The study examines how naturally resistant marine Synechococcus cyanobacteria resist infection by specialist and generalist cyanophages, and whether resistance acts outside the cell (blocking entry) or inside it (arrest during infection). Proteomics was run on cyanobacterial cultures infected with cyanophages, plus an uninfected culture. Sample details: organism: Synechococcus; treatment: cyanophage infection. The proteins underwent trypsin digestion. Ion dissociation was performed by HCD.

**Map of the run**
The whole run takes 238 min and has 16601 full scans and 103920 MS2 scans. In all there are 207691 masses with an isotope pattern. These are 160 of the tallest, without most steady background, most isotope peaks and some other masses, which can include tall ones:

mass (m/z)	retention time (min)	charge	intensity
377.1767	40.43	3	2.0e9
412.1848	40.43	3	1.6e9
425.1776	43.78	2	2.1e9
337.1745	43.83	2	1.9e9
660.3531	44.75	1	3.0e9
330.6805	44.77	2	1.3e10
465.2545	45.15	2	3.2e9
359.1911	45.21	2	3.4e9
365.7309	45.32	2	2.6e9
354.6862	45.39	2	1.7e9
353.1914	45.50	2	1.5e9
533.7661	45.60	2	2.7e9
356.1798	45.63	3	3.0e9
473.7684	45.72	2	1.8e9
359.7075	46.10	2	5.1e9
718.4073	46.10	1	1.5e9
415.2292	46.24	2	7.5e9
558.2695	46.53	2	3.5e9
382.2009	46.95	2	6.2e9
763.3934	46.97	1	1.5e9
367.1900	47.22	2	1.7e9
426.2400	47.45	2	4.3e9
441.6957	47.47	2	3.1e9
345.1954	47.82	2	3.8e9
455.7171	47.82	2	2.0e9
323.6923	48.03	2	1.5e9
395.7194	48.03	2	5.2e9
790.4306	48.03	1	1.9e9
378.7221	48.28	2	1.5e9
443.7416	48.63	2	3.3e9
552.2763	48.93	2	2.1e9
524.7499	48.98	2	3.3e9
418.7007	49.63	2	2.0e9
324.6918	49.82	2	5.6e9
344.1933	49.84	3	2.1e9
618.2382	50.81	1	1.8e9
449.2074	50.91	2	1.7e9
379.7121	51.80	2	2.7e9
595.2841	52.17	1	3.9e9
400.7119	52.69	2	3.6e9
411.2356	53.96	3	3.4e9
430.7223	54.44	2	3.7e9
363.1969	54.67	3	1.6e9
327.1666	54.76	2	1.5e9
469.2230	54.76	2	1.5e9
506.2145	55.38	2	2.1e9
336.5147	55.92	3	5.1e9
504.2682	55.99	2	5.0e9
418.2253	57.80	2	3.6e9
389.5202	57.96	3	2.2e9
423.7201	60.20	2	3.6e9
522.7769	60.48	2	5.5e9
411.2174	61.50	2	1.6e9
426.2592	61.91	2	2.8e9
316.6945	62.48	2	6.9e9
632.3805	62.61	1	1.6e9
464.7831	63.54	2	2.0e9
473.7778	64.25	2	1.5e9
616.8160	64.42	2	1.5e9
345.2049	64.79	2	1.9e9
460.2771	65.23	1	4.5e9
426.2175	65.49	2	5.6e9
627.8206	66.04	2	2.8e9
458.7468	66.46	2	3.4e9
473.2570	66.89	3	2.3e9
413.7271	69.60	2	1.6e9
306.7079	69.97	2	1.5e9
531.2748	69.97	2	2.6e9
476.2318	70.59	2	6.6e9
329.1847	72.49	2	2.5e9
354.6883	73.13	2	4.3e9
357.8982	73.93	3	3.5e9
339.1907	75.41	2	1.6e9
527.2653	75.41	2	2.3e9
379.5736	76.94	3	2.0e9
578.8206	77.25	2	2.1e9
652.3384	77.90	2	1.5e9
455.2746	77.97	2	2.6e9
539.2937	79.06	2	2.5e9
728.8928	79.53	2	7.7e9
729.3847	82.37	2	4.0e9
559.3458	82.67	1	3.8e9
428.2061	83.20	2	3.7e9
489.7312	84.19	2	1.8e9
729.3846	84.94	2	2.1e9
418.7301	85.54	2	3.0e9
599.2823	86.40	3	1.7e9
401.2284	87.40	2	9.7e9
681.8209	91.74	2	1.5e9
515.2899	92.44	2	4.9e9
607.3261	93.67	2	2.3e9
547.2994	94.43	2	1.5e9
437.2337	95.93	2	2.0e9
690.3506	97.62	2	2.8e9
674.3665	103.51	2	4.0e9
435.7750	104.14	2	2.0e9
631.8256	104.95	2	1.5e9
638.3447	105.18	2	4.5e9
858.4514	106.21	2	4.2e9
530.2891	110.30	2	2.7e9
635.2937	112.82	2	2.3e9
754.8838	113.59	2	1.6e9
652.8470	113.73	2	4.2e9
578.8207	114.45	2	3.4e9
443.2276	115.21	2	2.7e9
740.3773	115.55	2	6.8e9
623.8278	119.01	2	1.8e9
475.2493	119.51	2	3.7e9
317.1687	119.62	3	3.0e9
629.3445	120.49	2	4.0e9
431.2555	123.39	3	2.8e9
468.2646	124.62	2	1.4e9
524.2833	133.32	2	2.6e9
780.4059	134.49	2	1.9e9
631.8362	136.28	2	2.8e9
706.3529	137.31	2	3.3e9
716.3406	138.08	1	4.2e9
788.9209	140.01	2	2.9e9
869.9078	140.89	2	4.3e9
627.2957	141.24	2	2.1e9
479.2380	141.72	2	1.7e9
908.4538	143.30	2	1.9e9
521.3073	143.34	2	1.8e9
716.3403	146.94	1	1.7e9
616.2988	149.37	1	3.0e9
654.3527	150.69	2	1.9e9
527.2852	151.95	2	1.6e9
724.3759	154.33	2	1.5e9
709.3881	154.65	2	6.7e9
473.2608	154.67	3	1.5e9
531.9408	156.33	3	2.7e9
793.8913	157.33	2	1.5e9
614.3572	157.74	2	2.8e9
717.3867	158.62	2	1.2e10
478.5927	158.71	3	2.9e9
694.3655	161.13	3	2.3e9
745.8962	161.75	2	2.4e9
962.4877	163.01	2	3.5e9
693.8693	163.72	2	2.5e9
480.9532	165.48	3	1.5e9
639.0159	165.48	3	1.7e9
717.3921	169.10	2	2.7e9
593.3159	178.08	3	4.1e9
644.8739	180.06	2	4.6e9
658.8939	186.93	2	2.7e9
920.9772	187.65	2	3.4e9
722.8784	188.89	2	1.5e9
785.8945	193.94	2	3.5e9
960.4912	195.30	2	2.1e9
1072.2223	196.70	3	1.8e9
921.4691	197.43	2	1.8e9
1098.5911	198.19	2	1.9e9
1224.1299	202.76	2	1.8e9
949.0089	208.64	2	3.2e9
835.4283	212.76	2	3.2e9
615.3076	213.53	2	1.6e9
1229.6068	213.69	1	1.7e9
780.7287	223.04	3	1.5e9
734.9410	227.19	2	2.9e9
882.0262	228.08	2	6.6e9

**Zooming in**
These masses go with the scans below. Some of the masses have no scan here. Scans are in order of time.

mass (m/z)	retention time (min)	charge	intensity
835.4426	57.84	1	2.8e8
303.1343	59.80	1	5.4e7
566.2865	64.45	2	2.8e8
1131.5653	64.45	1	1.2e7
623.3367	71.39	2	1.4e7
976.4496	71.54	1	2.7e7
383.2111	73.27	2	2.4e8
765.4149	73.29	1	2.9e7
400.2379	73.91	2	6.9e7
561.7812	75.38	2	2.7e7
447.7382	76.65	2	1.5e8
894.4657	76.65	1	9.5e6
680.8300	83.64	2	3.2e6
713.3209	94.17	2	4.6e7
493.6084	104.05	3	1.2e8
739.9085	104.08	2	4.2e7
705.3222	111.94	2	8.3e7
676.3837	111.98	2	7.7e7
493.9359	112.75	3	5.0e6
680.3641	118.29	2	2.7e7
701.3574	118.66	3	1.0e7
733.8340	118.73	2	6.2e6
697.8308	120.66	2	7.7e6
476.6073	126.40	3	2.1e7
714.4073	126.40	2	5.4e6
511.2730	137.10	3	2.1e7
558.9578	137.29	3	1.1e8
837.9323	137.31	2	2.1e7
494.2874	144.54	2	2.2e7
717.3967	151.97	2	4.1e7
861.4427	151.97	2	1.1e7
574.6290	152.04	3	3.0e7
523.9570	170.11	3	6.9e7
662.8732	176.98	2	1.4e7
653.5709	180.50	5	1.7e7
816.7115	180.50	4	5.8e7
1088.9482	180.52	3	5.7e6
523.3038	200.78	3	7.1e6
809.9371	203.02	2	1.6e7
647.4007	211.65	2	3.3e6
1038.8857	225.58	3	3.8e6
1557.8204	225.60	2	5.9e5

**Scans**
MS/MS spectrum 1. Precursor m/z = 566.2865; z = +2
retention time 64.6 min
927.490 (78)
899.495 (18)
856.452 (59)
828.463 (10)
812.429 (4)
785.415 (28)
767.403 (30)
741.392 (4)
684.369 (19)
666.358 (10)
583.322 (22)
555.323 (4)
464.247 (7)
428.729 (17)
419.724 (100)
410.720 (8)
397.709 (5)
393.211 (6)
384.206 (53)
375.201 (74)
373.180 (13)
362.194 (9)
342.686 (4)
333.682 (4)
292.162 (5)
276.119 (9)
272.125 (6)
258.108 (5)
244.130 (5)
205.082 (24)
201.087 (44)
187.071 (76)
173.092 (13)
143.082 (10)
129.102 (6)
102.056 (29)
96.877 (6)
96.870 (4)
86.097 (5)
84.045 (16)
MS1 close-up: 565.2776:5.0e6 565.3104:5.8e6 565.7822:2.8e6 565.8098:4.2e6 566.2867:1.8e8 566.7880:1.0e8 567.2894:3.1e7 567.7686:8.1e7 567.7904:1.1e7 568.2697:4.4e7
Labelled peaks:
205.082  y2 +EG
276.119  y3 +A
373.180  b3 +RSE
583.322  b5 +PL
292.162  b5²⁺
684.369  b6 +T
342.686  b6²⁺
785.415  b7 +T
393.211  b7²⁺
856.452  b8 +A
428.729  b8²⁺
927.490  b9 +A
464.247  b9²⁺
187.071  y2-H2O
258.108  y3-H2O
666.358  b6-H2O
333.682  b6-H2O²⁺
767.403  b7-H2O
384.206  b7-H2O²⁺
419.724  b8-H2O²⁺
555.323  a5
828.463  a8
899.495  a9
143.082  internal AA
173.092  internal TA
201.087  internal AE
244.130  internal TAA
272.125  internal AAE
84.045  imm. E-H2O
86.097  imm. L/I
102.056  imm. E
Putative IDs:
#1 RSEPLTTAAEG (prob. 0.99)

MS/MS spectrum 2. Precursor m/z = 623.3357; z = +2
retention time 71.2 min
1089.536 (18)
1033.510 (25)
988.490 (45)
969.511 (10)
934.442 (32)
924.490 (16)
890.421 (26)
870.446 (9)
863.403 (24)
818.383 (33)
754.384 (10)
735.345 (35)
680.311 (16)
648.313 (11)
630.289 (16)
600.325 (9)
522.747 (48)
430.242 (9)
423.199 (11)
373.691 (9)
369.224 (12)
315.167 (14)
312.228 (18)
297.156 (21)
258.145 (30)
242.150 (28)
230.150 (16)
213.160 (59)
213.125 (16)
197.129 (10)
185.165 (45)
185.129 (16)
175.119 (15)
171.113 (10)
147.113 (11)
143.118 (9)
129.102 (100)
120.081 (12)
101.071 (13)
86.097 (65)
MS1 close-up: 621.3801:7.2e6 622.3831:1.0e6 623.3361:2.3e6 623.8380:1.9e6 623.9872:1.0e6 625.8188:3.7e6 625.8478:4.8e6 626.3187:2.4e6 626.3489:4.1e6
Labelled peaks:
175.119  y1 +R
430.242  y4 +SPA
648.313  y6 +AM(+15.99)
735.345  y7 +S
863.403  y8 +Q
934.442  y9 +A
1033.510  y10 +V
213.160  b2 +LV
312.228  b3 +V
423.199  y8-H2O²⁺
870.446  y9-CH4SO
969.511  y10-CH4SO
185.165  a2
86.097  imm. L/I
101.071  imm. Q
Putative IDs:
#1 LVVAQSAM(+15.99)SPAR (prob. 0.99)

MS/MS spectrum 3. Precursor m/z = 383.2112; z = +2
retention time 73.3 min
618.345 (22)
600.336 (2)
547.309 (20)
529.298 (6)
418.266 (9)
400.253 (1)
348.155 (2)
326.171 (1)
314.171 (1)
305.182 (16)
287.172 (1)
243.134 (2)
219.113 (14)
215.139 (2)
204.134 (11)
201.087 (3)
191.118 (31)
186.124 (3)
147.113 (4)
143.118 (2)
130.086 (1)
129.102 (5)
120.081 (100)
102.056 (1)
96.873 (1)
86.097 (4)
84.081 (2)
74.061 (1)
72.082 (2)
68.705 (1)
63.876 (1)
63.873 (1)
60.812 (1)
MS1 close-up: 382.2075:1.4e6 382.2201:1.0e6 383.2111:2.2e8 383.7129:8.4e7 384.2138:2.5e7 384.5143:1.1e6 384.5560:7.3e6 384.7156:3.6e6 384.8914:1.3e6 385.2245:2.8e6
Labelled peaks:
147.113  y1 +K
204.134  y2 +G
305.182  y3 +T
418.266  y4 +L
547.309  y5 +E
618.345  y6 +A
219.113  b2 +FA
348.155  b3 +E
129.102  y1-H2O
130.086  y1-NH3
186.124  y2-H2O
287.172  y3-H2O
400.253  y4-H2O
529.298  y5-H2O
600.336  y6-H2O
191.118  a2
201.087  internal AE
215.139  internal LT
243.134  internal EL
314.171  internal AEL
74.061  imm. T
84.081  imm. K-NH3
86.097  imm. L/I
102.056  imm. E
120.081  imm. F
Putative IDs:
#1 FAELTGK (prob. 0.99)

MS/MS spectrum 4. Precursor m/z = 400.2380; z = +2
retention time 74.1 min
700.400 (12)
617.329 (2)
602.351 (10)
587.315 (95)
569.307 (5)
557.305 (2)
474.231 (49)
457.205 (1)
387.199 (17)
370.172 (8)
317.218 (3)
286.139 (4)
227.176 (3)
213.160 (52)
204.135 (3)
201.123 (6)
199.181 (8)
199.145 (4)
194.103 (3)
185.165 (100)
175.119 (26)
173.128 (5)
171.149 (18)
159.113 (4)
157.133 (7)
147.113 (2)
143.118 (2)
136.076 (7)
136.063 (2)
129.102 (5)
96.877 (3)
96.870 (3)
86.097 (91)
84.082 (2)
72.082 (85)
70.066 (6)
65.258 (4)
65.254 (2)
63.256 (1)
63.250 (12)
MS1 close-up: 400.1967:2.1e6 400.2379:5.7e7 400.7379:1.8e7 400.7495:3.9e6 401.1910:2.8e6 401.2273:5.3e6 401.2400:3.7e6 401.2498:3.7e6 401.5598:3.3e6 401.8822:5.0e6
Labelled peaks:
175.119  y1 +R
387.199  y3 +PD
474.231  y4 +S
587.315  y5 +I
700.400  y6 +L
213.160  b2 +VL
370.172  y3-NH3
457.205  y4-NH3
569.307  y5-H2O
185.165  a2
173.128  internal IS-CO
199.181  internal LI-CO
201.123  internal IS
227.176  internal LI
70.066  imm. P
72.082  imm. V
86.097  imm. L/I
Putative IDs:
#1 VLISPDR (prob. 0.99)

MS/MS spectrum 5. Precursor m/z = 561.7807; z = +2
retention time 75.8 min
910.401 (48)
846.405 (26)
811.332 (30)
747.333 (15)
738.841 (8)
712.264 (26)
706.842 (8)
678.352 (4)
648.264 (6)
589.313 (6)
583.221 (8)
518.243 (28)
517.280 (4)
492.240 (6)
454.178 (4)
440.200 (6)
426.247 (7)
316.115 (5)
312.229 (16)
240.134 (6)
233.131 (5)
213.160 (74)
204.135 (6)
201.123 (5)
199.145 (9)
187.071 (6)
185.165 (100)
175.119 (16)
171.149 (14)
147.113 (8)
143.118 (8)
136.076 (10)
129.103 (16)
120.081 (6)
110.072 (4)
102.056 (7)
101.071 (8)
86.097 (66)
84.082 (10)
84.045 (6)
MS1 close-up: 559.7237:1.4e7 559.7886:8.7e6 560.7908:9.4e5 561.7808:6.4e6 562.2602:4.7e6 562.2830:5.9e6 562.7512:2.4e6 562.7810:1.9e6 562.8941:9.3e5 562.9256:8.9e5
Labelled peaks:
147.113  y1 +K
454.178  y3 +C(+57.02)M(+15.99)
583.221  y4 +E
712.264  y5 +E
811.332  y6 +V
910.401  y7 +V
213.160  b2 +VI
312.229  b3 +V
129.103  y1-H2O
648.264  y5-CH4SO
747.333  y6-CH4SO
846.405  y7-CH4SO
185.165  a2
171.149  internal VV-CO
199.145  internal VV
84.045  imm. E-H2O
84.082  imm. K-NH3
86.097  imm. L/I
102.056  imm. E
Putative IDs:
#1 VIVVEEC(+57.02)M(+15.99)K (prob. 0.99)

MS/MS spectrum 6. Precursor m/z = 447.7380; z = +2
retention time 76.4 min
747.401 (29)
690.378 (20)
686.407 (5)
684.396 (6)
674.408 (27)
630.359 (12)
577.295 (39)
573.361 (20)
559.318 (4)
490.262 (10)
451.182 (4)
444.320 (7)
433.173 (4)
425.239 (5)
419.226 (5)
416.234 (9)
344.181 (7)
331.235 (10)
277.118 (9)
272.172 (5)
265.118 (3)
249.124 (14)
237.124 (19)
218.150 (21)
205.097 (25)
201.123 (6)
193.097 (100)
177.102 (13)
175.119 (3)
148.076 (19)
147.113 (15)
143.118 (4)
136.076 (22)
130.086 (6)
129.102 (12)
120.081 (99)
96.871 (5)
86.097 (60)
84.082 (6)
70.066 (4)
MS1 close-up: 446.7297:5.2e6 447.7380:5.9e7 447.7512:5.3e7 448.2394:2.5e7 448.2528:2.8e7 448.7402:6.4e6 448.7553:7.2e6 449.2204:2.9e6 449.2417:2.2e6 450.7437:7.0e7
Labelled peaks:
147.113  y1 +K
218.150  y2 +A
419.226  y4 +NS
490.262  y5 +A
577.295  y6 +S
690.378  y7 +L
747.401  y8 +G
205.097  b2 +FG
129.102  y1-H2O
130.086  y1-NH3
201.123  y2-NH3
237.124  y5-NH3²⁺
177.102  a2
84.082  imm. K-NH3
86.097  imm. L/I
120.081  imm. F
Putative IDs:
#1 FGLSANSAK (prob. 0.99)

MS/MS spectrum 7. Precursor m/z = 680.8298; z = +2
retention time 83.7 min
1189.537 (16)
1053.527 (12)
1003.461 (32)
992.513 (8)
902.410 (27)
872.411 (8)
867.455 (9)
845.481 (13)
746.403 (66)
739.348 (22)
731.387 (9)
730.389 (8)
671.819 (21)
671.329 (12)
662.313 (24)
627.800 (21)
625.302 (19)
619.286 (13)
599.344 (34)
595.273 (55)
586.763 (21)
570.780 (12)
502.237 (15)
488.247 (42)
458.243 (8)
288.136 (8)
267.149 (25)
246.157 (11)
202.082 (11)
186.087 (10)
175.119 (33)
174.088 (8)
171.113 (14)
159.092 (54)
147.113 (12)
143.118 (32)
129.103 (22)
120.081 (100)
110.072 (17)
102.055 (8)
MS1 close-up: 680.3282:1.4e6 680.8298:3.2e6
Labelled peaks:
175.119  y1 +R
488.247  y4 +PSE
625.302  y5 +H
739.348  y6 +N
902.410  y7 +Y
1003.461  y8 +T
502.237  y8²⁺
1189.537  y9 +W
595.273  y9²⁺
171.113  b2 +AV
458.243  b4 +WT
872.411  b7 +YNH
586.763  y9-NH3²⁺
143.118  a2
671.329  parent-H2O²⁺
671.819  parent-NH3²⁺
288.136  internal WT
102.055  imm. E
110.072  imm. H
159.092  imm. W
Putative IDs:
#1 AVWTYNHPSER at M+1 (prob. 0.99)

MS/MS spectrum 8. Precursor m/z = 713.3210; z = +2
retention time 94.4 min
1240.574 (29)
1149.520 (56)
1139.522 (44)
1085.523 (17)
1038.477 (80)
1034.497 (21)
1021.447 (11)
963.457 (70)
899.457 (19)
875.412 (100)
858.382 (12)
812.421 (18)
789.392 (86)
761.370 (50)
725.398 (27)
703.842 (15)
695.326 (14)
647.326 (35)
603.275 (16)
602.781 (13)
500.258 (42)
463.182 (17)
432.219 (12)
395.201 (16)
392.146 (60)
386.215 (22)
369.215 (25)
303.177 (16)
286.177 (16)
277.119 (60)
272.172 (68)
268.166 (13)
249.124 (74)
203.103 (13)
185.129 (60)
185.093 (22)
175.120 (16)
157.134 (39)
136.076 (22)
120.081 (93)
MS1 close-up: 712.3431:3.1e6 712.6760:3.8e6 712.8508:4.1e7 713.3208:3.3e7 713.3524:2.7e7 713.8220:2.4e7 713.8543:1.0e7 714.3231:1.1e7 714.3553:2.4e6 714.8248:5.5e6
Labelled peaks:
175.120  y1 +R
303.177  y2 +Q
432.219  y3 +E
789.392  y6 +PLM(+15.99)
395.201  y6²⁺
963.457  y8 +SS
1034.497  y9 +A
1149.520  y10 +D
277.119  b2 +FE
392.146  b3 +D
463.182  b4 +A
725.398  y6-CH4SO
812.421  y7-CH4SO
899.457  y8-CH4SO
1085.523  y10-CH4SO
249.124  a2
185.093  internal SP
120.081  imm. F
Putative IDs:
#1 FEDASSPLM(+15.99)EQR (prob. 0.99)
Another precursor seems to contribute: LATTYNNFNNPR/2 at m/z 712.85, with b2 185.129, y2 272.172, b3 286.177, y3 386.215, y4 500.258, y5 647.326, y6 761.370, y7 875.412, y8 1038.477, y9 1139.522, y10 1240.574

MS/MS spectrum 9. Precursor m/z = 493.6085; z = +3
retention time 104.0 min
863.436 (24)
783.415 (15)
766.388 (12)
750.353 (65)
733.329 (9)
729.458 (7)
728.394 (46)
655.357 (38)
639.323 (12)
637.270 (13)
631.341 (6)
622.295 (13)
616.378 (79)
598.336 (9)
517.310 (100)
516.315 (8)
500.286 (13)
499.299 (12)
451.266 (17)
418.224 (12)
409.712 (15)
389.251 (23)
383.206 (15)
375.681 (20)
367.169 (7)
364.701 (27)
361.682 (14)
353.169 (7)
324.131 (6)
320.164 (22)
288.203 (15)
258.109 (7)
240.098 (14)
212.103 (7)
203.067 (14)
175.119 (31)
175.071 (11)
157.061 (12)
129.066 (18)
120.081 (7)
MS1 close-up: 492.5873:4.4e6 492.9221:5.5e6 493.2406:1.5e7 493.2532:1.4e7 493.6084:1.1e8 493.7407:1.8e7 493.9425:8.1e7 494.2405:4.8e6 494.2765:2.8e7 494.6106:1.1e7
Labelled peaks:
175.119  y1 +R
288.203  y2 +I
389.251  y3 +T
517.310  y4 +Q
616.378  y5 +V
729.458  y6 +L
622.295  b6
750.353  b7 +Q
375.681  b7²⁺
863.436  b8 +L
499.299  y4-H2O
500.286  y4-NH3
733.329  b7-NH3
367.169  b7-NH3²⁺
324.131  internal ADH
Putative IDs:
#1 IADHANQLVQTIR (prob. 0.99)

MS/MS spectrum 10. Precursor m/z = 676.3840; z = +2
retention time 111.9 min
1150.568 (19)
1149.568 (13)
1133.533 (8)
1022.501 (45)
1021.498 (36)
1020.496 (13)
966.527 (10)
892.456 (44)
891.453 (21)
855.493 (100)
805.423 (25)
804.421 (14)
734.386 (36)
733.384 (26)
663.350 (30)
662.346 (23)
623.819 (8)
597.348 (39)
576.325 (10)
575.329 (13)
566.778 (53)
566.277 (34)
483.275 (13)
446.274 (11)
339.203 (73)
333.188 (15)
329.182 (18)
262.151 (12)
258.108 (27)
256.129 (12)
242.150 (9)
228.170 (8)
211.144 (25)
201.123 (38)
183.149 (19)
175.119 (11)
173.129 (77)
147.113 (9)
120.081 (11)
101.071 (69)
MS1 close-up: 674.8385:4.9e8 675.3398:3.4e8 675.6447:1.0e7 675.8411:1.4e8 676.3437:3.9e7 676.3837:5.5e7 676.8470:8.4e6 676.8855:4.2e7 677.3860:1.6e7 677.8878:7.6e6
Labelled peaks:
147.113  y1 +K
855.493  y8
597.348  y11²⁺ +PLQ
256.129  b3 +SAP
228.170  y2-H2O
966.527  y9-NH3
483.275  y9-H2O²⁺
576.325  b6-H2O
101.071  imm. Q
Putative IDs:
#1 SAPLQPGENVIVK (prob. 0.90)
Another precursor seems to contribute: SLQESAASELASR/2 at m/z 674.84, with y1 175.119, b2 201.123, y2 262.151, b3 329.182, y3 333.188, y4 446.274, y6 662.346, y7 733.384, y8 804.421, y9 891.453, y10 1020.496

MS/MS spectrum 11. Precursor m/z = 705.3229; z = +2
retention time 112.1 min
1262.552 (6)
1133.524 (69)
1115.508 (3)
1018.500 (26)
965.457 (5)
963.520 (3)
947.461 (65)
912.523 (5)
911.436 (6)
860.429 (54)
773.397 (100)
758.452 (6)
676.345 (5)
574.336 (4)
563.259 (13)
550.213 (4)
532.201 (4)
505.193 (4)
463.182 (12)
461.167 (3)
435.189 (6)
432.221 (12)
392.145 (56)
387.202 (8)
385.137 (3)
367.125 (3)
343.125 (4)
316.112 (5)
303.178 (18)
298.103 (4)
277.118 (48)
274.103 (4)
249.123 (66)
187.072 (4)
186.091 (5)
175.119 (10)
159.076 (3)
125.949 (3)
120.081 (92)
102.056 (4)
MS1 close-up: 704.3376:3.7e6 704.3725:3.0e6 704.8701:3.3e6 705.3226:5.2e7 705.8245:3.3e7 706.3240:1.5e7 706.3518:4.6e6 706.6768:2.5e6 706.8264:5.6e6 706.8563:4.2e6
Relative to scan 8, this peptide measures about 16.00 Da lighter. The peaks in common include that scan's b2, b3, b4, y1, y2 and y3. Shifted by that mass, divided by the ion's charge: scan 8's y6 to 773.397, y6²⁺ to 387.202, y8 to 947.461, y9 to 1018.500, y10 to 1133.524.
Labelled peaks:
175.119  y1 +R
303.178  y2 +Q
432.221  y3 +E
563.259  y4 +M
676.345  y5 +L
773.397  y6 +P
387.202  y6²⁺
860.429  y7 +S
947.461  y8 +S
1018.500  y9 +A
1133.524  y10 +D
277.118  b2 +FE
392.145  b3 +D
463.182  b4 +A
550.213  b5 +S
1115.508  y10-H2O
532.201  b5-H2O
249.123  a2
435.189  a4
159.076  internal AS
187.072  internal DA
274.103  internal DAS
298.103  internal EDA-H2O
316.112  internal EDA
102.056  imm. E
120.081  imm. F
Putative IDs:
#1 FEDASSPLMEQR (prob. 0.99)

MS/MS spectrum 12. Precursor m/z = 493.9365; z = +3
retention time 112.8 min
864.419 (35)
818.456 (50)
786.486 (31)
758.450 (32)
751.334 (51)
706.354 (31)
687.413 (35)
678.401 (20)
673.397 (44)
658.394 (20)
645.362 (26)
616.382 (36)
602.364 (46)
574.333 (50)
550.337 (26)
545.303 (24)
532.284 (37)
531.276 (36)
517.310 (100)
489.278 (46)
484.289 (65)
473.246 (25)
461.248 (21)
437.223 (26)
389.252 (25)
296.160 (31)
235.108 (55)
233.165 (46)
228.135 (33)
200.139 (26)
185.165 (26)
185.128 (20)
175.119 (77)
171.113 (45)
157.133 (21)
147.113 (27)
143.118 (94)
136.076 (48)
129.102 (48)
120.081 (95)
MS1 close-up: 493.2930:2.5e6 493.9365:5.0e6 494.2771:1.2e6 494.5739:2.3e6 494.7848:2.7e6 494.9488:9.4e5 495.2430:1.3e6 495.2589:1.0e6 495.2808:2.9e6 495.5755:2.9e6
Relative to scan 9, the neutral mass is about 0.98 Da heavier. The peaks in common include that scan's y1, y3, y4 and y5. Moved by the same mass: that scan's b7 to 751.334, b8 to 864.419.
Labelled peaks:
175.119  y1 +R
389.252  y3 +TI
517.310  y4 +Q
616.382  y5 +V
185.128  b2 +IA
751.334  b7
864.419  b8 +L
473.246  b9-H2O²⁺
157.133  a2
Putative IDs:
#1 IADHAN(+0.98)QLVQTIR (prob. 0.80)
#2 IADHANQ(+0.98)LVQTIR (prob. 0.15)
The peaks do not settle the modification site.

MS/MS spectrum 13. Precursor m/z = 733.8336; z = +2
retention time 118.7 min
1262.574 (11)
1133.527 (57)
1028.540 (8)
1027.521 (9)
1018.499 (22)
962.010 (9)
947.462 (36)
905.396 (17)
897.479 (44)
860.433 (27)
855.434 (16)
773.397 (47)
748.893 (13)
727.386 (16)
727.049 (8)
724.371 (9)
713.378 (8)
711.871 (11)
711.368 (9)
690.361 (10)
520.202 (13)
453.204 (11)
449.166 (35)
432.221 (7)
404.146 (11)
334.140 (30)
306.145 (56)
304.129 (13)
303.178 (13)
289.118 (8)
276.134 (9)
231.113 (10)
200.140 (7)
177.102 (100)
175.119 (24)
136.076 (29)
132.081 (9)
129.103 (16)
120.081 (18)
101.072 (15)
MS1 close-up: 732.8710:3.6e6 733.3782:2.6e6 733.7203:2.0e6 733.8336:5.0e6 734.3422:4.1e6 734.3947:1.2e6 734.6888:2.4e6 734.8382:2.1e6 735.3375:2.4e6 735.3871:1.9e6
Relative to scan 11, the neutral mass is about 57.02 Da heavier. Shared peaks include scan 11's y1, y2, y3, y6, y7, y8, y9 and y10. Shifted by that mass: scan 11's b2 to 334.140, b3 to 449.166, b4 to 520.202.
Labelled peaks:
175.119  y1 +R
303.178  y2 +Q
432.221  y3 +E
773.397  y6 +PLM
860.433  y7 +S
947.462  y8 +S
1018.499  y9 +A
1133.527  y10 +D
1262.574  y11 +E
334.140  b2 +(+57.02)-FE
449.166  b3 +D
520.202  b4 +A
177.102  a1
306.145  a2
101.072  imm. Q
120.081  imm. F
Putative IDs:
#1 (+57.02)-FEDASSPLMEQR (prob. 0.85)
#2 something else (prob. 0.15)

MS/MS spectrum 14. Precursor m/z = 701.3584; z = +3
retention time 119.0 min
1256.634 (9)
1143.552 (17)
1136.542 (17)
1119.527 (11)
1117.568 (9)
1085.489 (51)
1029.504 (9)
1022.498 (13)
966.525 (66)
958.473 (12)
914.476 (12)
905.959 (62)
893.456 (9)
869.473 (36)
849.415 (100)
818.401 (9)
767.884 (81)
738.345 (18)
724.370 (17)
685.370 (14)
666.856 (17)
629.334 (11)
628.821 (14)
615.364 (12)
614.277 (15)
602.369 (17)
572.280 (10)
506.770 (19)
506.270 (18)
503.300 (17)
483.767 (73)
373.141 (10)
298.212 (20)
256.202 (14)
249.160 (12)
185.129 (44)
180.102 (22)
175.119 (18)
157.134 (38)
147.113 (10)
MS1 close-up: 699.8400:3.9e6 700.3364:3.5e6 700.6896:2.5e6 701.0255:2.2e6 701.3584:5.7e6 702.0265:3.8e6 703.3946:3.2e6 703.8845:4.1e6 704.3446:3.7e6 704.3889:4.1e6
Labelled peaks:
147.113  y1 +K
869.473  y8
966.525  y9 +P
483.767  y9²⁺
503.300  b5
602.369  b6 +V
893.456  b9 +GSM(+15.99)
1022.498  b10 +E
1136.542  b11 +N
Putative IDs:
#1 KGFAVVGSM(+15.99)ENPPTNPEAIK (prob. 0.90)

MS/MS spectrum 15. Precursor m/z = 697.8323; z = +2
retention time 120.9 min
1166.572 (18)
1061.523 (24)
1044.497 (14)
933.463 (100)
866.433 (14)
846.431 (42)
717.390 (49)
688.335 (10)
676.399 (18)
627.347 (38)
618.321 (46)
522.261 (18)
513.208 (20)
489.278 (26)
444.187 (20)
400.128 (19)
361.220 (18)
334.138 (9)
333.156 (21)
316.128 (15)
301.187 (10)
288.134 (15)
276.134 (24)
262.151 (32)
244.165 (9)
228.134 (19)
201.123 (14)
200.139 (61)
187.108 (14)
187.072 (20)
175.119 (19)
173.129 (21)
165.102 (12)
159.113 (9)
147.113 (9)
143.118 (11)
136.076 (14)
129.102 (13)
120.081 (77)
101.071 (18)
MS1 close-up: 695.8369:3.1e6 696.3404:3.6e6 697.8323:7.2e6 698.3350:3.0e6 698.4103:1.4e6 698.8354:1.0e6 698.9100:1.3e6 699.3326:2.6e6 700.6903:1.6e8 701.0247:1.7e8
Labelled peaks:
175.119  y1 +R
262.151  y2 +S
361.220  y3 +V
489.278  y4 +Q
618.321  y5 +E
717.390  y6 +V
846.431  y7 +E
933.463  y8 +S
1061.523  y9 +Q
187.072  b2 +EG
334.138  b3 +F
1044.497  y9-NH3
522.261  y9-H2O²⁺
316.128  b3-H2O
444.187  b4-H2O
159.113  internal VS-CO
187.108  internal VS
200.139  internal QV-CO
228.134  internal QV
276.134  internal FQ
333.156  internal GFQ
101.071  imm. Q
120.081  imm. F
Putative IDs:
#1 EGFQSEVEQVSR (prob. 0.99)

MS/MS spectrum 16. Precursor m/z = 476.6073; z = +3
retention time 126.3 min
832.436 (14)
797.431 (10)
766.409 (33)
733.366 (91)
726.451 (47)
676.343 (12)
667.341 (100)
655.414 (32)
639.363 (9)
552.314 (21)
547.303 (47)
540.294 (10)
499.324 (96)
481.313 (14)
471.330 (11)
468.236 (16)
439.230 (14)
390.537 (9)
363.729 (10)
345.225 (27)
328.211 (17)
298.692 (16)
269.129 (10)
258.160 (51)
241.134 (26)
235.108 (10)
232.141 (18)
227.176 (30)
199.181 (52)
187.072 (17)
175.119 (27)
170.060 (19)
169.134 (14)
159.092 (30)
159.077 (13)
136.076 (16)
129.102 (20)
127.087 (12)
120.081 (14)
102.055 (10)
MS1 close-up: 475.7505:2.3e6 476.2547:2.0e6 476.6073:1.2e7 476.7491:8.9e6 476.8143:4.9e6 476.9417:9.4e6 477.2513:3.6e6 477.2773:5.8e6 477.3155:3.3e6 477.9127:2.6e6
Labelled peaks:
175.119  y1 +R
232.141  y2 +G
345.225  y3 +L
547.303  y5 +AM
676.343  y6 +E
733.366  y7 +G
832.436  y8 +V
499.324  b5
298.692  b6²⁺ +P
481.313  b5-H2O
471.330  a5
102.055  imm. E
Putative IDs:
#1 KIASVPVGEAMLGR (prob. 0.99)

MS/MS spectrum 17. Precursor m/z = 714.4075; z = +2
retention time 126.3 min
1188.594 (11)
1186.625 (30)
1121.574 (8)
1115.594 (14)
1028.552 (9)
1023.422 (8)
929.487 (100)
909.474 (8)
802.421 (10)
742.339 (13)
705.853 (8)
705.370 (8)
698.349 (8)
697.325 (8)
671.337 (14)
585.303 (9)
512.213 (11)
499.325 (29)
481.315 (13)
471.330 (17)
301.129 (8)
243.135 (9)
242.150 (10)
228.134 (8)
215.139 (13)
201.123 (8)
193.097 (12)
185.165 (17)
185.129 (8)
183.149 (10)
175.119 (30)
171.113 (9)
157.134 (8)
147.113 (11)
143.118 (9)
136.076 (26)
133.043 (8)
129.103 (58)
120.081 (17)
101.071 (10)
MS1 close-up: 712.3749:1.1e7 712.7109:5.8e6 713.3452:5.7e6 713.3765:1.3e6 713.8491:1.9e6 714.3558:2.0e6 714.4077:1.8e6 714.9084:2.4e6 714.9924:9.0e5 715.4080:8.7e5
Labelled peaks:
175.119  y1 +R
929.487  y9
1028.552  y10 +V
1115.594  y11 +S
1186.625  y12 +A
499.325  b5
585.303  y12-NH3²⁺
481.315  b5-H2O
471.330  a5
Putative IDs:
#1 KIASVPVGEAMLGR (prob. 0.90)

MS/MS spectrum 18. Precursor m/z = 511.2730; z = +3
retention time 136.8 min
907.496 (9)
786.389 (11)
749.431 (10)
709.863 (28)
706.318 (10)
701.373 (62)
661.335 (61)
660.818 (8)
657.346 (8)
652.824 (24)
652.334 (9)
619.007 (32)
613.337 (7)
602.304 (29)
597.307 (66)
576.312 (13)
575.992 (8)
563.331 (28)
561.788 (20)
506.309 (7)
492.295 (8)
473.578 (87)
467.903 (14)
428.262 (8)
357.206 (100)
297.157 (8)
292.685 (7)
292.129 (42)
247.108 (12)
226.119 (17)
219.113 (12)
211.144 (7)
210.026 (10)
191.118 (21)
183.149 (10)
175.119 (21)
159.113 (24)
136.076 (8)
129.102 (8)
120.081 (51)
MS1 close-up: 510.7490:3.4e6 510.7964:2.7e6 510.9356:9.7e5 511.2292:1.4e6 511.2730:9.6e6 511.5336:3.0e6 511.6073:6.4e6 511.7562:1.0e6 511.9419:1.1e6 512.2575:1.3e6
Labelled peaks:
175.119  y1 +R
428.262  y4 +PVG
292.685  y5²⁺ +R
357.206  y6²⁺ +E
561.788  y9²⁺ +FFD
597.307  y10²⁺ +A
661.335  y11²⁺ +Q
709.863  y12²⁺ +P
473.578  y12³⁺
211.144  b2 +LP
652.334  y11-H2O²⁺
652.824  y11-NH3²⁺
183.149  a2
191.118  internal AF-CO
219.113  internal AF
226.119  internal PQ
297.157  internal PQA
706.318  internal PQAFFD
120.081  imm. F
Putative IDs:
#1 LPQAFFDERPVGR (prob. 0.99)

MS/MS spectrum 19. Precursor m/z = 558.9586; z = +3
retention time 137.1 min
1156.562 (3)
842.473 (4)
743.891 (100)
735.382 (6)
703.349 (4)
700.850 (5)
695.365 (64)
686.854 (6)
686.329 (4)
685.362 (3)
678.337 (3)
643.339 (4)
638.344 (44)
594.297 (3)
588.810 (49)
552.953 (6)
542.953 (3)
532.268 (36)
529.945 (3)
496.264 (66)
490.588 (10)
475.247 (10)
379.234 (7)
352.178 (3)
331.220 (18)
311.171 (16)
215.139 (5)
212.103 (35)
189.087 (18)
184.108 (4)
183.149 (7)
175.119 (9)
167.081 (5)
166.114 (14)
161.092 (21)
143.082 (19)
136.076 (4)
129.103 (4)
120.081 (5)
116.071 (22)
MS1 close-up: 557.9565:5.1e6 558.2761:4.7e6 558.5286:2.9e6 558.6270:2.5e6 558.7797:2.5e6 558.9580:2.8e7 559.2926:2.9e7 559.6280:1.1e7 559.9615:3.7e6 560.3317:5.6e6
Labelled peaks:
175.119  y1 +R
331.220  y2 +R
166.114  y2²⁺
703.349  y6
352.178  y6²⁺
475.247  y8²⁺ +FV
532.268  y9²⁺ +N
588.810  y10²⁺ +I
638.344  y11²⁺ +V
695.365  y12²⁺ +N
743.891  y13²⁺ +P
496.264  y13³⁺
529.945  y14³⁺ +T
189.087  b2 +ST
686.854  y12-NH3²⁺
735.382  y13-NH3²⁺
161.092  a2
552.953  parent-H2O³⁺
184.108  internal PN-CO
212.103  internal PN
311.171  internal PNV
685.362  internal PNVINF
120.081  imm. F
Putative IDs:
#1 STPNVINFVGAEDRR (prob. 0.99)

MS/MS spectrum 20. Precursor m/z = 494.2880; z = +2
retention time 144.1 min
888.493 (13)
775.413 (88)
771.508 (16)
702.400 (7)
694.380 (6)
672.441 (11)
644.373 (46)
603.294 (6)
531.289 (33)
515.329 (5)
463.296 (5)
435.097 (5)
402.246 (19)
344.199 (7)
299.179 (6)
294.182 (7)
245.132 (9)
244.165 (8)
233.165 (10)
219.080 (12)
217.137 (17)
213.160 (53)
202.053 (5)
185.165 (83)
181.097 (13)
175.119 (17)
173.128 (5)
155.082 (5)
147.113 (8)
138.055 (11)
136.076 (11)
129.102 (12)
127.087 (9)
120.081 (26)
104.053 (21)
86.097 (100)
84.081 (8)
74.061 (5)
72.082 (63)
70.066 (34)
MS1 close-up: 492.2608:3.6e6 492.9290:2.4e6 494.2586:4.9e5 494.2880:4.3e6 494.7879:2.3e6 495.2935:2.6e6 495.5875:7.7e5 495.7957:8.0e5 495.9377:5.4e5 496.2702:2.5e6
Labelled peaks:
175.119  y1 +R
402.246  y3 +LN
531.289  y4 +E
644.373  y5 +L
775.413  y6 +M
888.493  y7 +L
213.160  b2 +VL
344.199  b3 +M
185.165  a2
217.137  internal LM-CO
245.132  internal LM
72.082  imm. V
86.097  imm. L/I
104.053  imm. M
Putative IDs:
#1 VLMLELNR (prob. 0.98)

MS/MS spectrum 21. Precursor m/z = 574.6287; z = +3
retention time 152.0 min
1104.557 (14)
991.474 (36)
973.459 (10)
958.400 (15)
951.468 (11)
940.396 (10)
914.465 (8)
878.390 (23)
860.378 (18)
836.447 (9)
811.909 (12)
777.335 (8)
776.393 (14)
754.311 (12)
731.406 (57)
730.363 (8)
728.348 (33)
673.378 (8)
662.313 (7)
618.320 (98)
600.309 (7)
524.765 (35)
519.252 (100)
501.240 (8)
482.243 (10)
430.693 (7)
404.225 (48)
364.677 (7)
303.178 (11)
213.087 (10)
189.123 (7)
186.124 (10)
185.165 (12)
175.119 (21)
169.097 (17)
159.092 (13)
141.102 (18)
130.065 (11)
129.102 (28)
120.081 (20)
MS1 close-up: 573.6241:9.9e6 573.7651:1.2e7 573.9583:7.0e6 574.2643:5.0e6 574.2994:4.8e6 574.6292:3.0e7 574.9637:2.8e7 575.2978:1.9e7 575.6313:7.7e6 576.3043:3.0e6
Labelled peaks:
175.119  y1 +R
303.178  y3 +AG
404.225  y4 +T
519.252  y5 +D
618.320  y6 +V
731.406  y7 +L
662.313  b6
777.335  b7 +D
878.390  b8 +T
991.474  b9 +L
1104.557  b10 +L
501.240  y5-H2O
600.309  y6-H2O
860.378  b8-H2O
430.693  b8-H2O²⁺
973.459  b9-H2O
120.081  imm. F
Putative IDs:
#1 AKEEGFDTLLVDTAGR (prob. 0.98)

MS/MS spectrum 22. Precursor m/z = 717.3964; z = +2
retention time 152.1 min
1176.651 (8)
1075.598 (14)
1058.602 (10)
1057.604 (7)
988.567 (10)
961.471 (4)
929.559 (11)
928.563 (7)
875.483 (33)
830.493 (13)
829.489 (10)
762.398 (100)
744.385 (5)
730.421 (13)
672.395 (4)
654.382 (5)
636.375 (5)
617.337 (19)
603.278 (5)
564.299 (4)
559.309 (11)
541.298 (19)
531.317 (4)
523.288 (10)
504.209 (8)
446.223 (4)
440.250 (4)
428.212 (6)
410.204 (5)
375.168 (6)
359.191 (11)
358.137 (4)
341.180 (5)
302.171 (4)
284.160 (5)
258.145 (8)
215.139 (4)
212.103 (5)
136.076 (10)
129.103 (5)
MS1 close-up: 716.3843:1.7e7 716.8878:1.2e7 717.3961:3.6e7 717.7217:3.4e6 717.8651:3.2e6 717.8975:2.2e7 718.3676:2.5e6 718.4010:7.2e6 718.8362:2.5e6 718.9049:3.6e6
Labelled peaks:
564.299  y6
762.398  y8 +PT
875.483  y9 +I
988.567  y10 +L
1075.598  y11 +S
1176.651  y12 +T
258.145  b3 +SGL
359.191  b4 +T
446.223  b5 +S
559.309  b6 +L
672.395  b7 +I
129.103  y1-H2O
744.385  y8-H2O
341.180  b4-H2O
428.212  b5-H2O
541.298  b6-H2O
654.382  b7-H2O
531.317  a6
215.139  internal LT
284.160  internal LTS-H2O
302.171  internal LTS
Putative IDs:
#1 SGLTSLIPTTTGSAK (prob. 0.90)

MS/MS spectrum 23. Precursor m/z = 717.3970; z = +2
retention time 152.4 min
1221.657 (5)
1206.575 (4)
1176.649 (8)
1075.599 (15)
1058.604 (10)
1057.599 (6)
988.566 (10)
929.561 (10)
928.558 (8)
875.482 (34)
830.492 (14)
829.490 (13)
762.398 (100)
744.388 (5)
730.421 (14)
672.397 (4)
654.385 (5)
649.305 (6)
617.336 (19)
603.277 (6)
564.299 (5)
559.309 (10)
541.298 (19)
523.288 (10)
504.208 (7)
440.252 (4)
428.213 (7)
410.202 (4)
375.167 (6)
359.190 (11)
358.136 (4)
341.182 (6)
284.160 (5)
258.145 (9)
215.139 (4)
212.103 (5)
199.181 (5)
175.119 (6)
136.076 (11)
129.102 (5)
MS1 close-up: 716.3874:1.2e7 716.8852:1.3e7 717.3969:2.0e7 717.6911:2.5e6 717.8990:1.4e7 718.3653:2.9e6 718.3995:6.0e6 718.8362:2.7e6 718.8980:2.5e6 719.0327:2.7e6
The same precursor as scan 22 and at about the same time. Recurring here: that scan's b6, b7, y6, y8, y9, y10, y11 and y12.
Labelled peaks:
564.299  y6
762.398  y8 +PT
875.482  y9 +I
988.566  y10 +L
1075.599  y11 +S
1176.649  y12 +T
258.145  b3 +SGL
359.190  b4 +T
559.309  b6 +SL
672.397  b7 +I
129.102  y1-H2O
744.388  y8-H2O
341.182  b4-H2O
428.213  b5-H2O
541.298  b6-H2O
654.385  b7-H2O
215.139  internal LT
Putative IDs:
#1 SGLTSLIPTTTGSAK (prob. 0.90)

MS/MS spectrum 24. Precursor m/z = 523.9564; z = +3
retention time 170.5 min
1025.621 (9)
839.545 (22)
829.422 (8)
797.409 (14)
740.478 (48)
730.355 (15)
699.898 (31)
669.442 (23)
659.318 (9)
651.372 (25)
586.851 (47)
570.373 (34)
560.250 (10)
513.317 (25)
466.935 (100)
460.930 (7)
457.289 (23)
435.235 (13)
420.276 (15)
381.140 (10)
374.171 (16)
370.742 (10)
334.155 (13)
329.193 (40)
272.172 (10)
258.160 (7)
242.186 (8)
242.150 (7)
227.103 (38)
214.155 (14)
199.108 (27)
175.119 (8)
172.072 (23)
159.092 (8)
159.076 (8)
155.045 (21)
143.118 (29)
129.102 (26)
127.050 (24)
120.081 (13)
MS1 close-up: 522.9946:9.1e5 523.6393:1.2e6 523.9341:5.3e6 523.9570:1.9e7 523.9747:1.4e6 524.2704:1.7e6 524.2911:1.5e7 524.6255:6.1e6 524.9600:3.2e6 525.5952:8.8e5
Labelled peaks:
175.119  y1 +R
329.193  y3 +PG
457.289  y4 +K
570.373  y5 +I
669.442  y6 +V
740.478  y7 +A
370.742  y7²⁺
839.545  y8 +V
420.276  y8²⁺
1025.621  y9 +W
513.317  y9²⁺
586.851  y10²⁺ +F
651.372  y11²⁺ +E
699.898  y12²⁺ +P
466.935  y12³⁺
172.072  b2 +GN
155.045  b2-NH3
381.140  b4-NH3
199.108  internal PE-CO
227.103  internal PE
242.186  internal IK
334.155  internal FW
374.171  internal PEF
560.250  internal PEFW
659.318  internal PEFWV
730.355  internal PEFWVA
120.081  imm. F
159.092  imm. W
Putative IDs:
#1 GNPEFWVAVIKPGR (prob. 0.99)

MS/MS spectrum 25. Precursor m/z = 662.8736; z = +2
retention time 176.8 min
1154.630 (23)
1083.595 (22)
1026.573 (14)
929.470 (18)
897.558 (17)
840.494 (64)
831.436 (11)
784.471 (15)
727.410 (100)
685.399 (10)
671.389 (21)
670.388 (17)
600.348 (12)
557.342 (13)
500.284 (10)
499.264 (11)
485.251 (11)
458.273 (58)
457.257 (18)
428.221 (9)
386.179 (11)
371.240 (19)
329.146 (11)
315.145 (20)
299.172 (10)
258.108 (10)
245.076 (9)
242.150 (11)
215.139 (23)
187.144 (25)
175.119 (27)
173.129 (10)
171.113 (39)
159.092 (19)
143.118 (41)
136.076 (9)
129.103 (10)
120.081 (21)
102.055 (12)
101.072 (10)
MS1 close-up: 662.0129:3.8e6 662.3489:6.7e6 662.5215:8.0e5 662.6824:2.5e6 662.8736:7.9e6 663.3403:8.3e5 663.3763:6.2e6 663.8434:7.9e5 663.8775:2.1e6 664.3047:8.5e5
Labelled peaks:
175.119  y1 +R
371.240  y3 +PV
500.284  y4 +E
670.388  y6 +GL
727.410  y7 +G
840.494  y8 +L
1026.573  y9 +W
1083.595  y10 +G
1154.630  y11 +A
171.113  b2 +AV
242.150  b3 +A
299.172  b4 +G
485.251  b5 +W
143.118  a2
457.257  a5
315.145  internal AGW
102.055  imm. E
159.092  imm. W
Putative IDs:
#1 AVAGWLGGLEPVR (prob. 0.99)

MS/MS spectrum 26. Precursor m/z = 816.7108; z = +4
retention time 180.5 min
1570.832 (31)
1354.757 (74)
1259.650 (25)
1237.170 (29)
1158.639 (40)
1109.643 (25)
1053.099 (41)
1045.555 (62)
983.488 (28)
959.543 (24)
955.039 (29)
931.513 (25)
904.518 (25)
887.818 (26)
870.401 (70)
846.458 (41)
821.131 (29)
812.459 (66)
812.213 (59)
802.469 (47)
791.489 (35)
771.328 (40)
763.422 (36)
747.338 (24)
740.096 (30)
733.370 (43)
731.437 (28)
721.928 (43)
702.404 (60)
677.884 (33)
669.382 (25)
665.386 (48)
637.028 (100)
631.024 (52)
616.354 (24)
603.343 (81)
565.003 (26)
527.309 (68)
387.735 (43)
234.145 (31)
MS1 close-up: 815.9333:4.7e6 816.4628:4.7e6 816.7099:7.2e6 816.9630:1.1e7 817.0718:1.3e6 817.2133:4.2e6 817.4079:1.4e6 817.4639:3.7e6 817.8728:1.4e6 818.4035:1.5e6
Labelled peaks:
234.145  y2 +SK
731.437  y7
802.469  y8 +A
931.513  y9 +E
1045.555  y10 +N
1158.639  y11 +L
1354.757  y13 +PV
677.884  y13²⁺
1570.832  y15 +DT
791.489  b7
665.386  b13²⁺
721.928  b14²⁺ +I
527.309  b15³⁺ +H
565.003  b16³⁺ +L
904.518  b17²⁺ +D
603.343  b17³⁺
955.039  b18²⁺ +T
637.028  b18³⁺
669.382  b19³⁺ +P
1053.099  b20²⁺ +V
702.404  b20³⁺
1109.643  b21²⁺ +L
740.096  b21³⁺
821.131  b23³⁺ +NE
887.818  b25³⁺ +AE
387.735  b7-NH3²⁺
Putative IDs:
#1 RPALKPQPEAAAVIHLDTPVLNEAELAAISK at M+1 (prob. 0.99)

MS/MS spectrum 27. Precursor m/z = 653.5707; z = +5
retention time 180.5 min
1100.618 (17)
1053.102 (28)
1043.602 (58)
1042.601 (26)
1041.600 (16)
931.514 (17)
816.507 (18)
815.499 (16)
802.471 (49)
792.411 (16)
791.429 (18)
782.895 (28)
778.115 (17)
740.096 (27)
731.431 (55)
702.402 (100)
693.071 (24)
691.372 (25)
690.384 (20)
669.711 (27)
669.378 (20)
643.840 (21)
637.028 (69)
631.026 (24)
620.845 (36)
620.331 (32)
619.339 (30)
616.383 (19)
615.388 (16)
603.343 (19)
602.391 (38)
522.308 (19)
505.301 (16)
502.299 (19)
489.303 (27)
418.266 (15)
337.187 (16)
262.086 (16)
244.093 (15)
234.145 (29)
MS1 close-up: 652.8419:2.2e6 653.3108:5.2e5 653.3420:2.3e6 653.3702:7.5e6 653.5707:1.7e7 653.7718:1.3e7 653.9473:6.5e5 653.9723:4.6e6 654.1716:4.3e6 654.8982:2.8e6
Labelled peaks:
234.145  y2 +SK
418.266  y4 +AI
489.303  y5 +A
602.391  y6 +L
731.431  y7 +E
802.471  y8 +A
931.514  y9 +E
603.343  b17³⁺
637.028  b18³⁺ +T
669.378  b19³⁺ +P
1053.102  b20²⁺ +V
702.402  b20³⁺
740.096  b21³⁺ +L
778.115  b22³⁺ +N
620.845  y12-NH3²⁺
244.093  internal NE
669.711  b19³⁺ iso1
Putative IDs:
#1 RPALKPQPEAAAVIHLDTPVLNEAELAAISK at M+1 (prob. 0.90)

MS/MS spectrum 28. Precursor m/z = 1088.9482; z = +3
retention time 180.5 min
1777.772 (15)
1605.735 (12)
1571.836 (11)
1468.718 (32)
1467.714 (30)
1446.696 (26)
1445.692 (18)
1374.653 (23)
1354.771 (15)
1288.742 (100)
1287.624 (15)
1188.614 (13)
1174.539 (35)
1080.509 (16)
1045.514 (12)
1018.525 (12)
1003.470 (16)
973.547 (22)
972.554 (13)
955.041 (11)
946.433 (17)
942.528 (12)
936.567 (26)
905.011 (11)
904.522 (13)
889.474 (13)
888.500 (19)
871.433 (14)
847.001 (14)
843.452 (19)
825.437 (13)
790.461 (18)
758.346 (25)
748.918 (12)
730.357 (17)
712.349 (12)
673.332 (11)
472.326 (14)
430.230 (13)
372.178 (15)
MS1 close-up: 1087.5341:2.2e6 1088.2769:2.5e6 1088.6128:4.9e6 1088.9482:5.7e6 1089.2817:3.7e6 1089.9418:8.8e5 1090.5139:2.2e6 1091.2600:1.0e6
Labelled peaks:
1354.771  y13
790.461  b15²⁺
847.001  b16²⁺ +L
904.522  b17²⁺ +D
955.041  b18²⁺ +T
Putative IDs:
#1 RPALKPQPEAAAVIHLDTPVLNEAELAAISK at M+2 (prob. 0.60)
#2 something else (prob. 0.40)

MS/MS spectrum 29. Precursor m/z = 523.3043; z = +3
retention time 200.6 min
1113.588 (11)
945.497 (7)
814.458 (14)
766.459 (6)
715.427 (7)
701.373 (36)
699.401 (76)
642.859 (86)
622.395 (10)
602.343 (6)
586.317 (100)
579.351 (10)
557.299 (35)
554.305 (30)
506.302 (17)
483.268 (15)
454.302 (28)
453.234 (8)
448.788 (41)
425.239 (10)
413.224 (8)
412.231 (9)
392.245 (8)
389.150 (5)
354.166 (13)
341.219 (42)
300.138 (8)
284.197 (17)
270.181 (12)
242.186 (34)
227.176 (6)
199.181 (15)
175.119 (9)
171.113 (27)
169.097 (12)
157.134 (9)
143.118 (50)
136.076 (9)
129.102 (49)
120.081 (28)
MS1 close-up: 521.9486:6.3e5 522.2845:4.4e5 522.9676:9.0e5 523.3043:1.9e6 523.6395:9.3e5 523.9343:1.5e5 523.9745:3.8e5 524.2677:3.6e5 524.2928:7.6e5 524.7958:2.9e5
Labelled peaks:
175.119  y1 +R
392.245  y6²⁺
448.788  y7²⁺ +L
506.302  y8²⁺ +D
586.317  y9²⁺ +C(+57.02)
642.859  y10²⁺ +L
699.401  y11²⁺ +L
171.113  b2 +GI
284.197  b3 +L
766.459  y6-NH3
143.118  a2
199.181  internal IL-CO
227.176  internal IL
389.150  internal LC(+57.02)D
Putative IDs:
#1 GILLC(+57.02)DLPEILRR (prob. 0.99)

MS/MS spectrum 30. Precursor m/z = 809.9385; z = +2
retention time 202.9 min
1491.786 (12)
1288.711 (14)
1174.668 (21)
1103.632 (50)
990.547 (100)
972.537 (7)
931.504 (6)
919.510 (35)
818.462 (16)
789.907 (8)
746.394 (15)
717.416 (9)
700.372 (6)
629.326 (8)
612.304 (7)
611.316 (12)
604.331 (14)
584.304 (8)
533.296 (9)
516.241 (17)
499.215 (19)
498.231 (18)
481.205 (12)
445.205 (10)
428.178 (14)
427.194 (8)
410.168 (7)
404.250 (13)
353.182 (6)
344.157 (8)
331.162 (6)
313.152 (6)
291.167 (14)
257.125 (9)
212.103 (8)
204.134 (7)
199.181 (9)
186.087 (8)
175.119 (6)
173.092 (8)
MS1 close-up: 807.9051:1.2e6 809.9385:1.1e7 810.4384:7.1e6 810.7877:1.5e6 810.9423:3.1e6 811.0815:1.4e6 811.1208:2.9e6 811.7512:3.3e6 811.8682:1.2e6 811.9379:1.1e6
Labelled peaks:
204.134  y2 +GK
291.167  y3 +S
404.250  y4 +L
533.296  y5 +E
604.331  y6 +A
717.416  y7 +L
818.462  y8 +T
919.510  y9 +T
990.547  y10 +A
1103.632  y11 +I
1174.668  y12 +A
1288.711  y13 +N
173.092  b2 +AT
331.162  b4 +GT
445.205  b5 +N
516.241  b6 +A
629.326  b7 +I
972.537  y10-H2O
212.103  b3-H2O
313.152  b4-H2O
427.194  b5-H2O
428.178  b5-NH3
498.231  b6-H2O
499.215  b6-NH3
611.316  b7-H2O
612.304  b7-NH3
186.087  internal NA
344.157  internal GTNA
Putative IDs:
#1 ATGTNAIATTLAELSGK (prob. 0.99)

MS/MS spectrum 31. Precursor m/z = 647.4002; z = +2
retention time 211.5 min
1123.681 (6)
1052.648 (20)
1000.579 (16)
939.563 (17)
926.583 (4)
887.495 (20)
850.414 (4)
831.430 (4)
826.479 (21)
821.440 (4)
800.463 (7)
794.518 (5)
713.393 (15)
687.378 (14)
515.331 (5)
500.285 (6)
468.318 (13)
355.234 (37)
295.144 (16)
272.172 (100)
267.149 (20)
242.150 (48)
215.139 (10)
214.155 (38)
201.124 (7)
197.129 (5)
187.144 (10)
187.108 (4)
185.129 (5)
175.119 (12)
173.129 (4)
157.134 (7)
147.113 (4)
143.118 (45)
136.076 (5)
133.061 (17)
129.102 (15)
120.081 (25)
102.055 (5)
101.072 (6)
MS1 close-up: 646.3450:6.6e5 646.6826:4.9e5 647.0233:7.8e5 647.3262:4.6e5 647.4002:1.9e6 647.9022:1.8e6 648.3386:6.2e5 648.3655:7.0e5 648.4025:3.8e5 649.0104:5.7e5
Labelled peaks:
175.119  y1 +R
272.172  y2 +P
500.285  y4 +ID
713.393  y6 +NV
826.479  y7 +L
939.563  y8 +L
1052.648  y9 +L
1123.681  y10 +A
242.150  b2 +(+57.02)-LA
355.234  b3 +L
468.318  b4 +L
794.518  b7 +LNV
143.118  a1
214.155  a2
157.134  internal AL-CO
185.129  internal AL
Putative IDs:
#1 (+57.02)-LALLLNVIDPR (prob. 0.85)
#2 something else (prob. 0.15)

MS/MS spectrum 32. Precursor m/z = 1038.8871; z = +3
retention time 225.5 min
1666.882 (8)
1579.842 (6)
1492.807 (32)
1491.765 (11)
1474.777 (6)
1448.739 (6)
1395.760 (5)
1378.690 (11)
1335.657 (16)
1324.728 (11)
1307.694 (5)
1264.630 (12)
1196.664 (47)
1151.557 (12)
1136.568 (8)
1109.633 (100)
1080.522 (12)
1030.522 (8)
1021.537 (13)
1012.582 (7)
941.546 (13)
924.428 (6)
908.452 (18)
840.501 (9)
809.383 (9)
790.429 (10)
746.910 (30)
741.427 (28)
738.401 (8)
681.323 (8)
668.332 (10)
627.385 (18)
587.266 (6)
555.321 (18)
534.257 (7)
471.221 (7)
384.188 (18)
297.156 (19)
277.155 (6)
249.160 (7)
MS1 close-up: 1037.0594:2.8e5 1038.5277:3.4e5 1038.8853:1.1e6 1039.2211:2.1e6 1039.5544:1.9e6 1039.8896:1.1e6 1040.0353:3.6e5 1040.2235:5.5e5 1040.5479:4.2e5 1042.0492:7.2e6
Labelled peaks:
627.385  y5
741.427  y6 +N
840.501  y7 +V
941.546  y8 +T
1012.582  y9 +A
1109.633  y10 +P
555.321  y10²⁺
1196.664  y11 +S
1324.728  y12 +Q
1395.760  y13 +A
1492.807  y14 +P
746.910  y14²⁺
1579.842  y15 +S
790.429  y15²⁺
1666.882  y16 +S
277.155  b2 +YL
534.257  b4 +EQ
681.323  b5 +F
809.383  b6 +Q
908.452  b7 +V
1021.537  b8 +L
1136.568  b9 +D
1264.630  b10 +Q
1335.657  b11 +A
1448.739  b12 +L
1307.694  y12-NH3
738.401  y14-NH3²⁺
249.160  a2
297.156  internal PAQ
384.188  internal SPAQ
Putative IDs:
#1 YLEQFQVLDQALSSPAQSPATVNPLLER (prob. 0.90)

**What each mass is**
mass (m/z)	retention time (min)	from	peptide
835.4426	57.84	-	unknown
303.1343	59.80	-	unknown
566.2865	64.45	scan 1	RSEPLTTAAEG
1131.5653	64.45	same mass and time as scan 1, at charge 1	RSEPLTTAAEG
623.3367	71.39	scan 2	LVVAQSAM(+15.99)SPAR
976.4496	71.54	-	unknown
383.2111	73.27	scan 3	FAELTGK
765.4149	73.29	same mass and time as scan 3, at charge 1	FAELTGK
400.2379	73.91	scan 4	VLISPDR
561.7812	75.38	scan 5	VIVVEEC(+57.02)M(+15.99)K
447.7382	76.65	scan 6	FGLSANSAK
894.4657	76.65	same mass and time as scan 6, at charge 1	FGLSANSAK
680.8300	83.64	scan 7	AVWTYNHPSER at M+1
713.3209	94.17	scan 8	FEDASSPLM(+15.99)EQR
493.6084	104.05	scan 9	IADHANQLVQTIR
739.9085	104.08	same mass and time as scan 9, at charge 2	IADHANQLVQTIR
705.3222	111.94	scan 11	FEDASSPLMEQR
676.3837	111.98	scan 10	SAPLQPGENVIVK
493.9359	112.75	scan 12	IADHAN(+0.98)QLVQTIR (site uncertain)
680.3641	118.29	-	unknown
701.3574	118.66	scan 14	KGFAVVGSM(+15.99)ENPPTNPEAIK
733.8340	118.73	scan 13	(+57.02)-FEDASSPLMEQR
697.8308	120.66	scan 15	EGFQSEVEQVSR
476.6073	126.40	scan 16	KIASVPVGEAMLGR
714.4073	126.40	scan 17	KIASVPVGEAMLGR
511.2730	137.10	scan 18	LPQAFFDERPVGR
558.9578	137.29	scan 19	STPNVINFVGAEDRR
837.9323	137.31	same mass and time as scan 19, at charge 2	STPNVINFVGAEDRR
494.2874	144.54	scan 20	VLMLELNR
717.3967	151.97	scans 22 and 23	SGLTSLIPTTTGSAK
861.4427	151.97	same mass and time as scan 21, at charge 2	AKEEGFDTLLVDTAGR
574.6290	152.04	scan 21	AKEEGFDTLLVDTAGR
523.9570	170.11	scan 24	GNPEFWVAVIKPGR
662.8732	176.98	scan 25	AVAGWLGGLEPVR
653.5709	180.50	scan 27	RPALKPQPEAAAVIHLDTPVLNEAELAAISK at M+1
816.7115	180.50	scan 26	RPALKPQPEAAAVIHLDTPVLNEAELAAISK at M+1
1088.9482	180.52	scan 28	RPALKPQPEAAAVIHLDTPVLNEAELAAISK at M+2 (uncertain)
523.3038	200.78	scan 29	GILLC(+57.02)DLPEILRR
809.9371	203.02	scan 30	ATGTNAIATTLAELSGK
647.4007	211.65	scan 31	(+57.02)-LALLLNVIDPR
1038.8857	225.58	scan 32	YLEQFQVLDQALSSPAQSPATVNPLLER
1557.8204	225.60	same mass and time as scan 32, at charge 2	YLEQFQVLDQALSSPAQSPATVNPLLER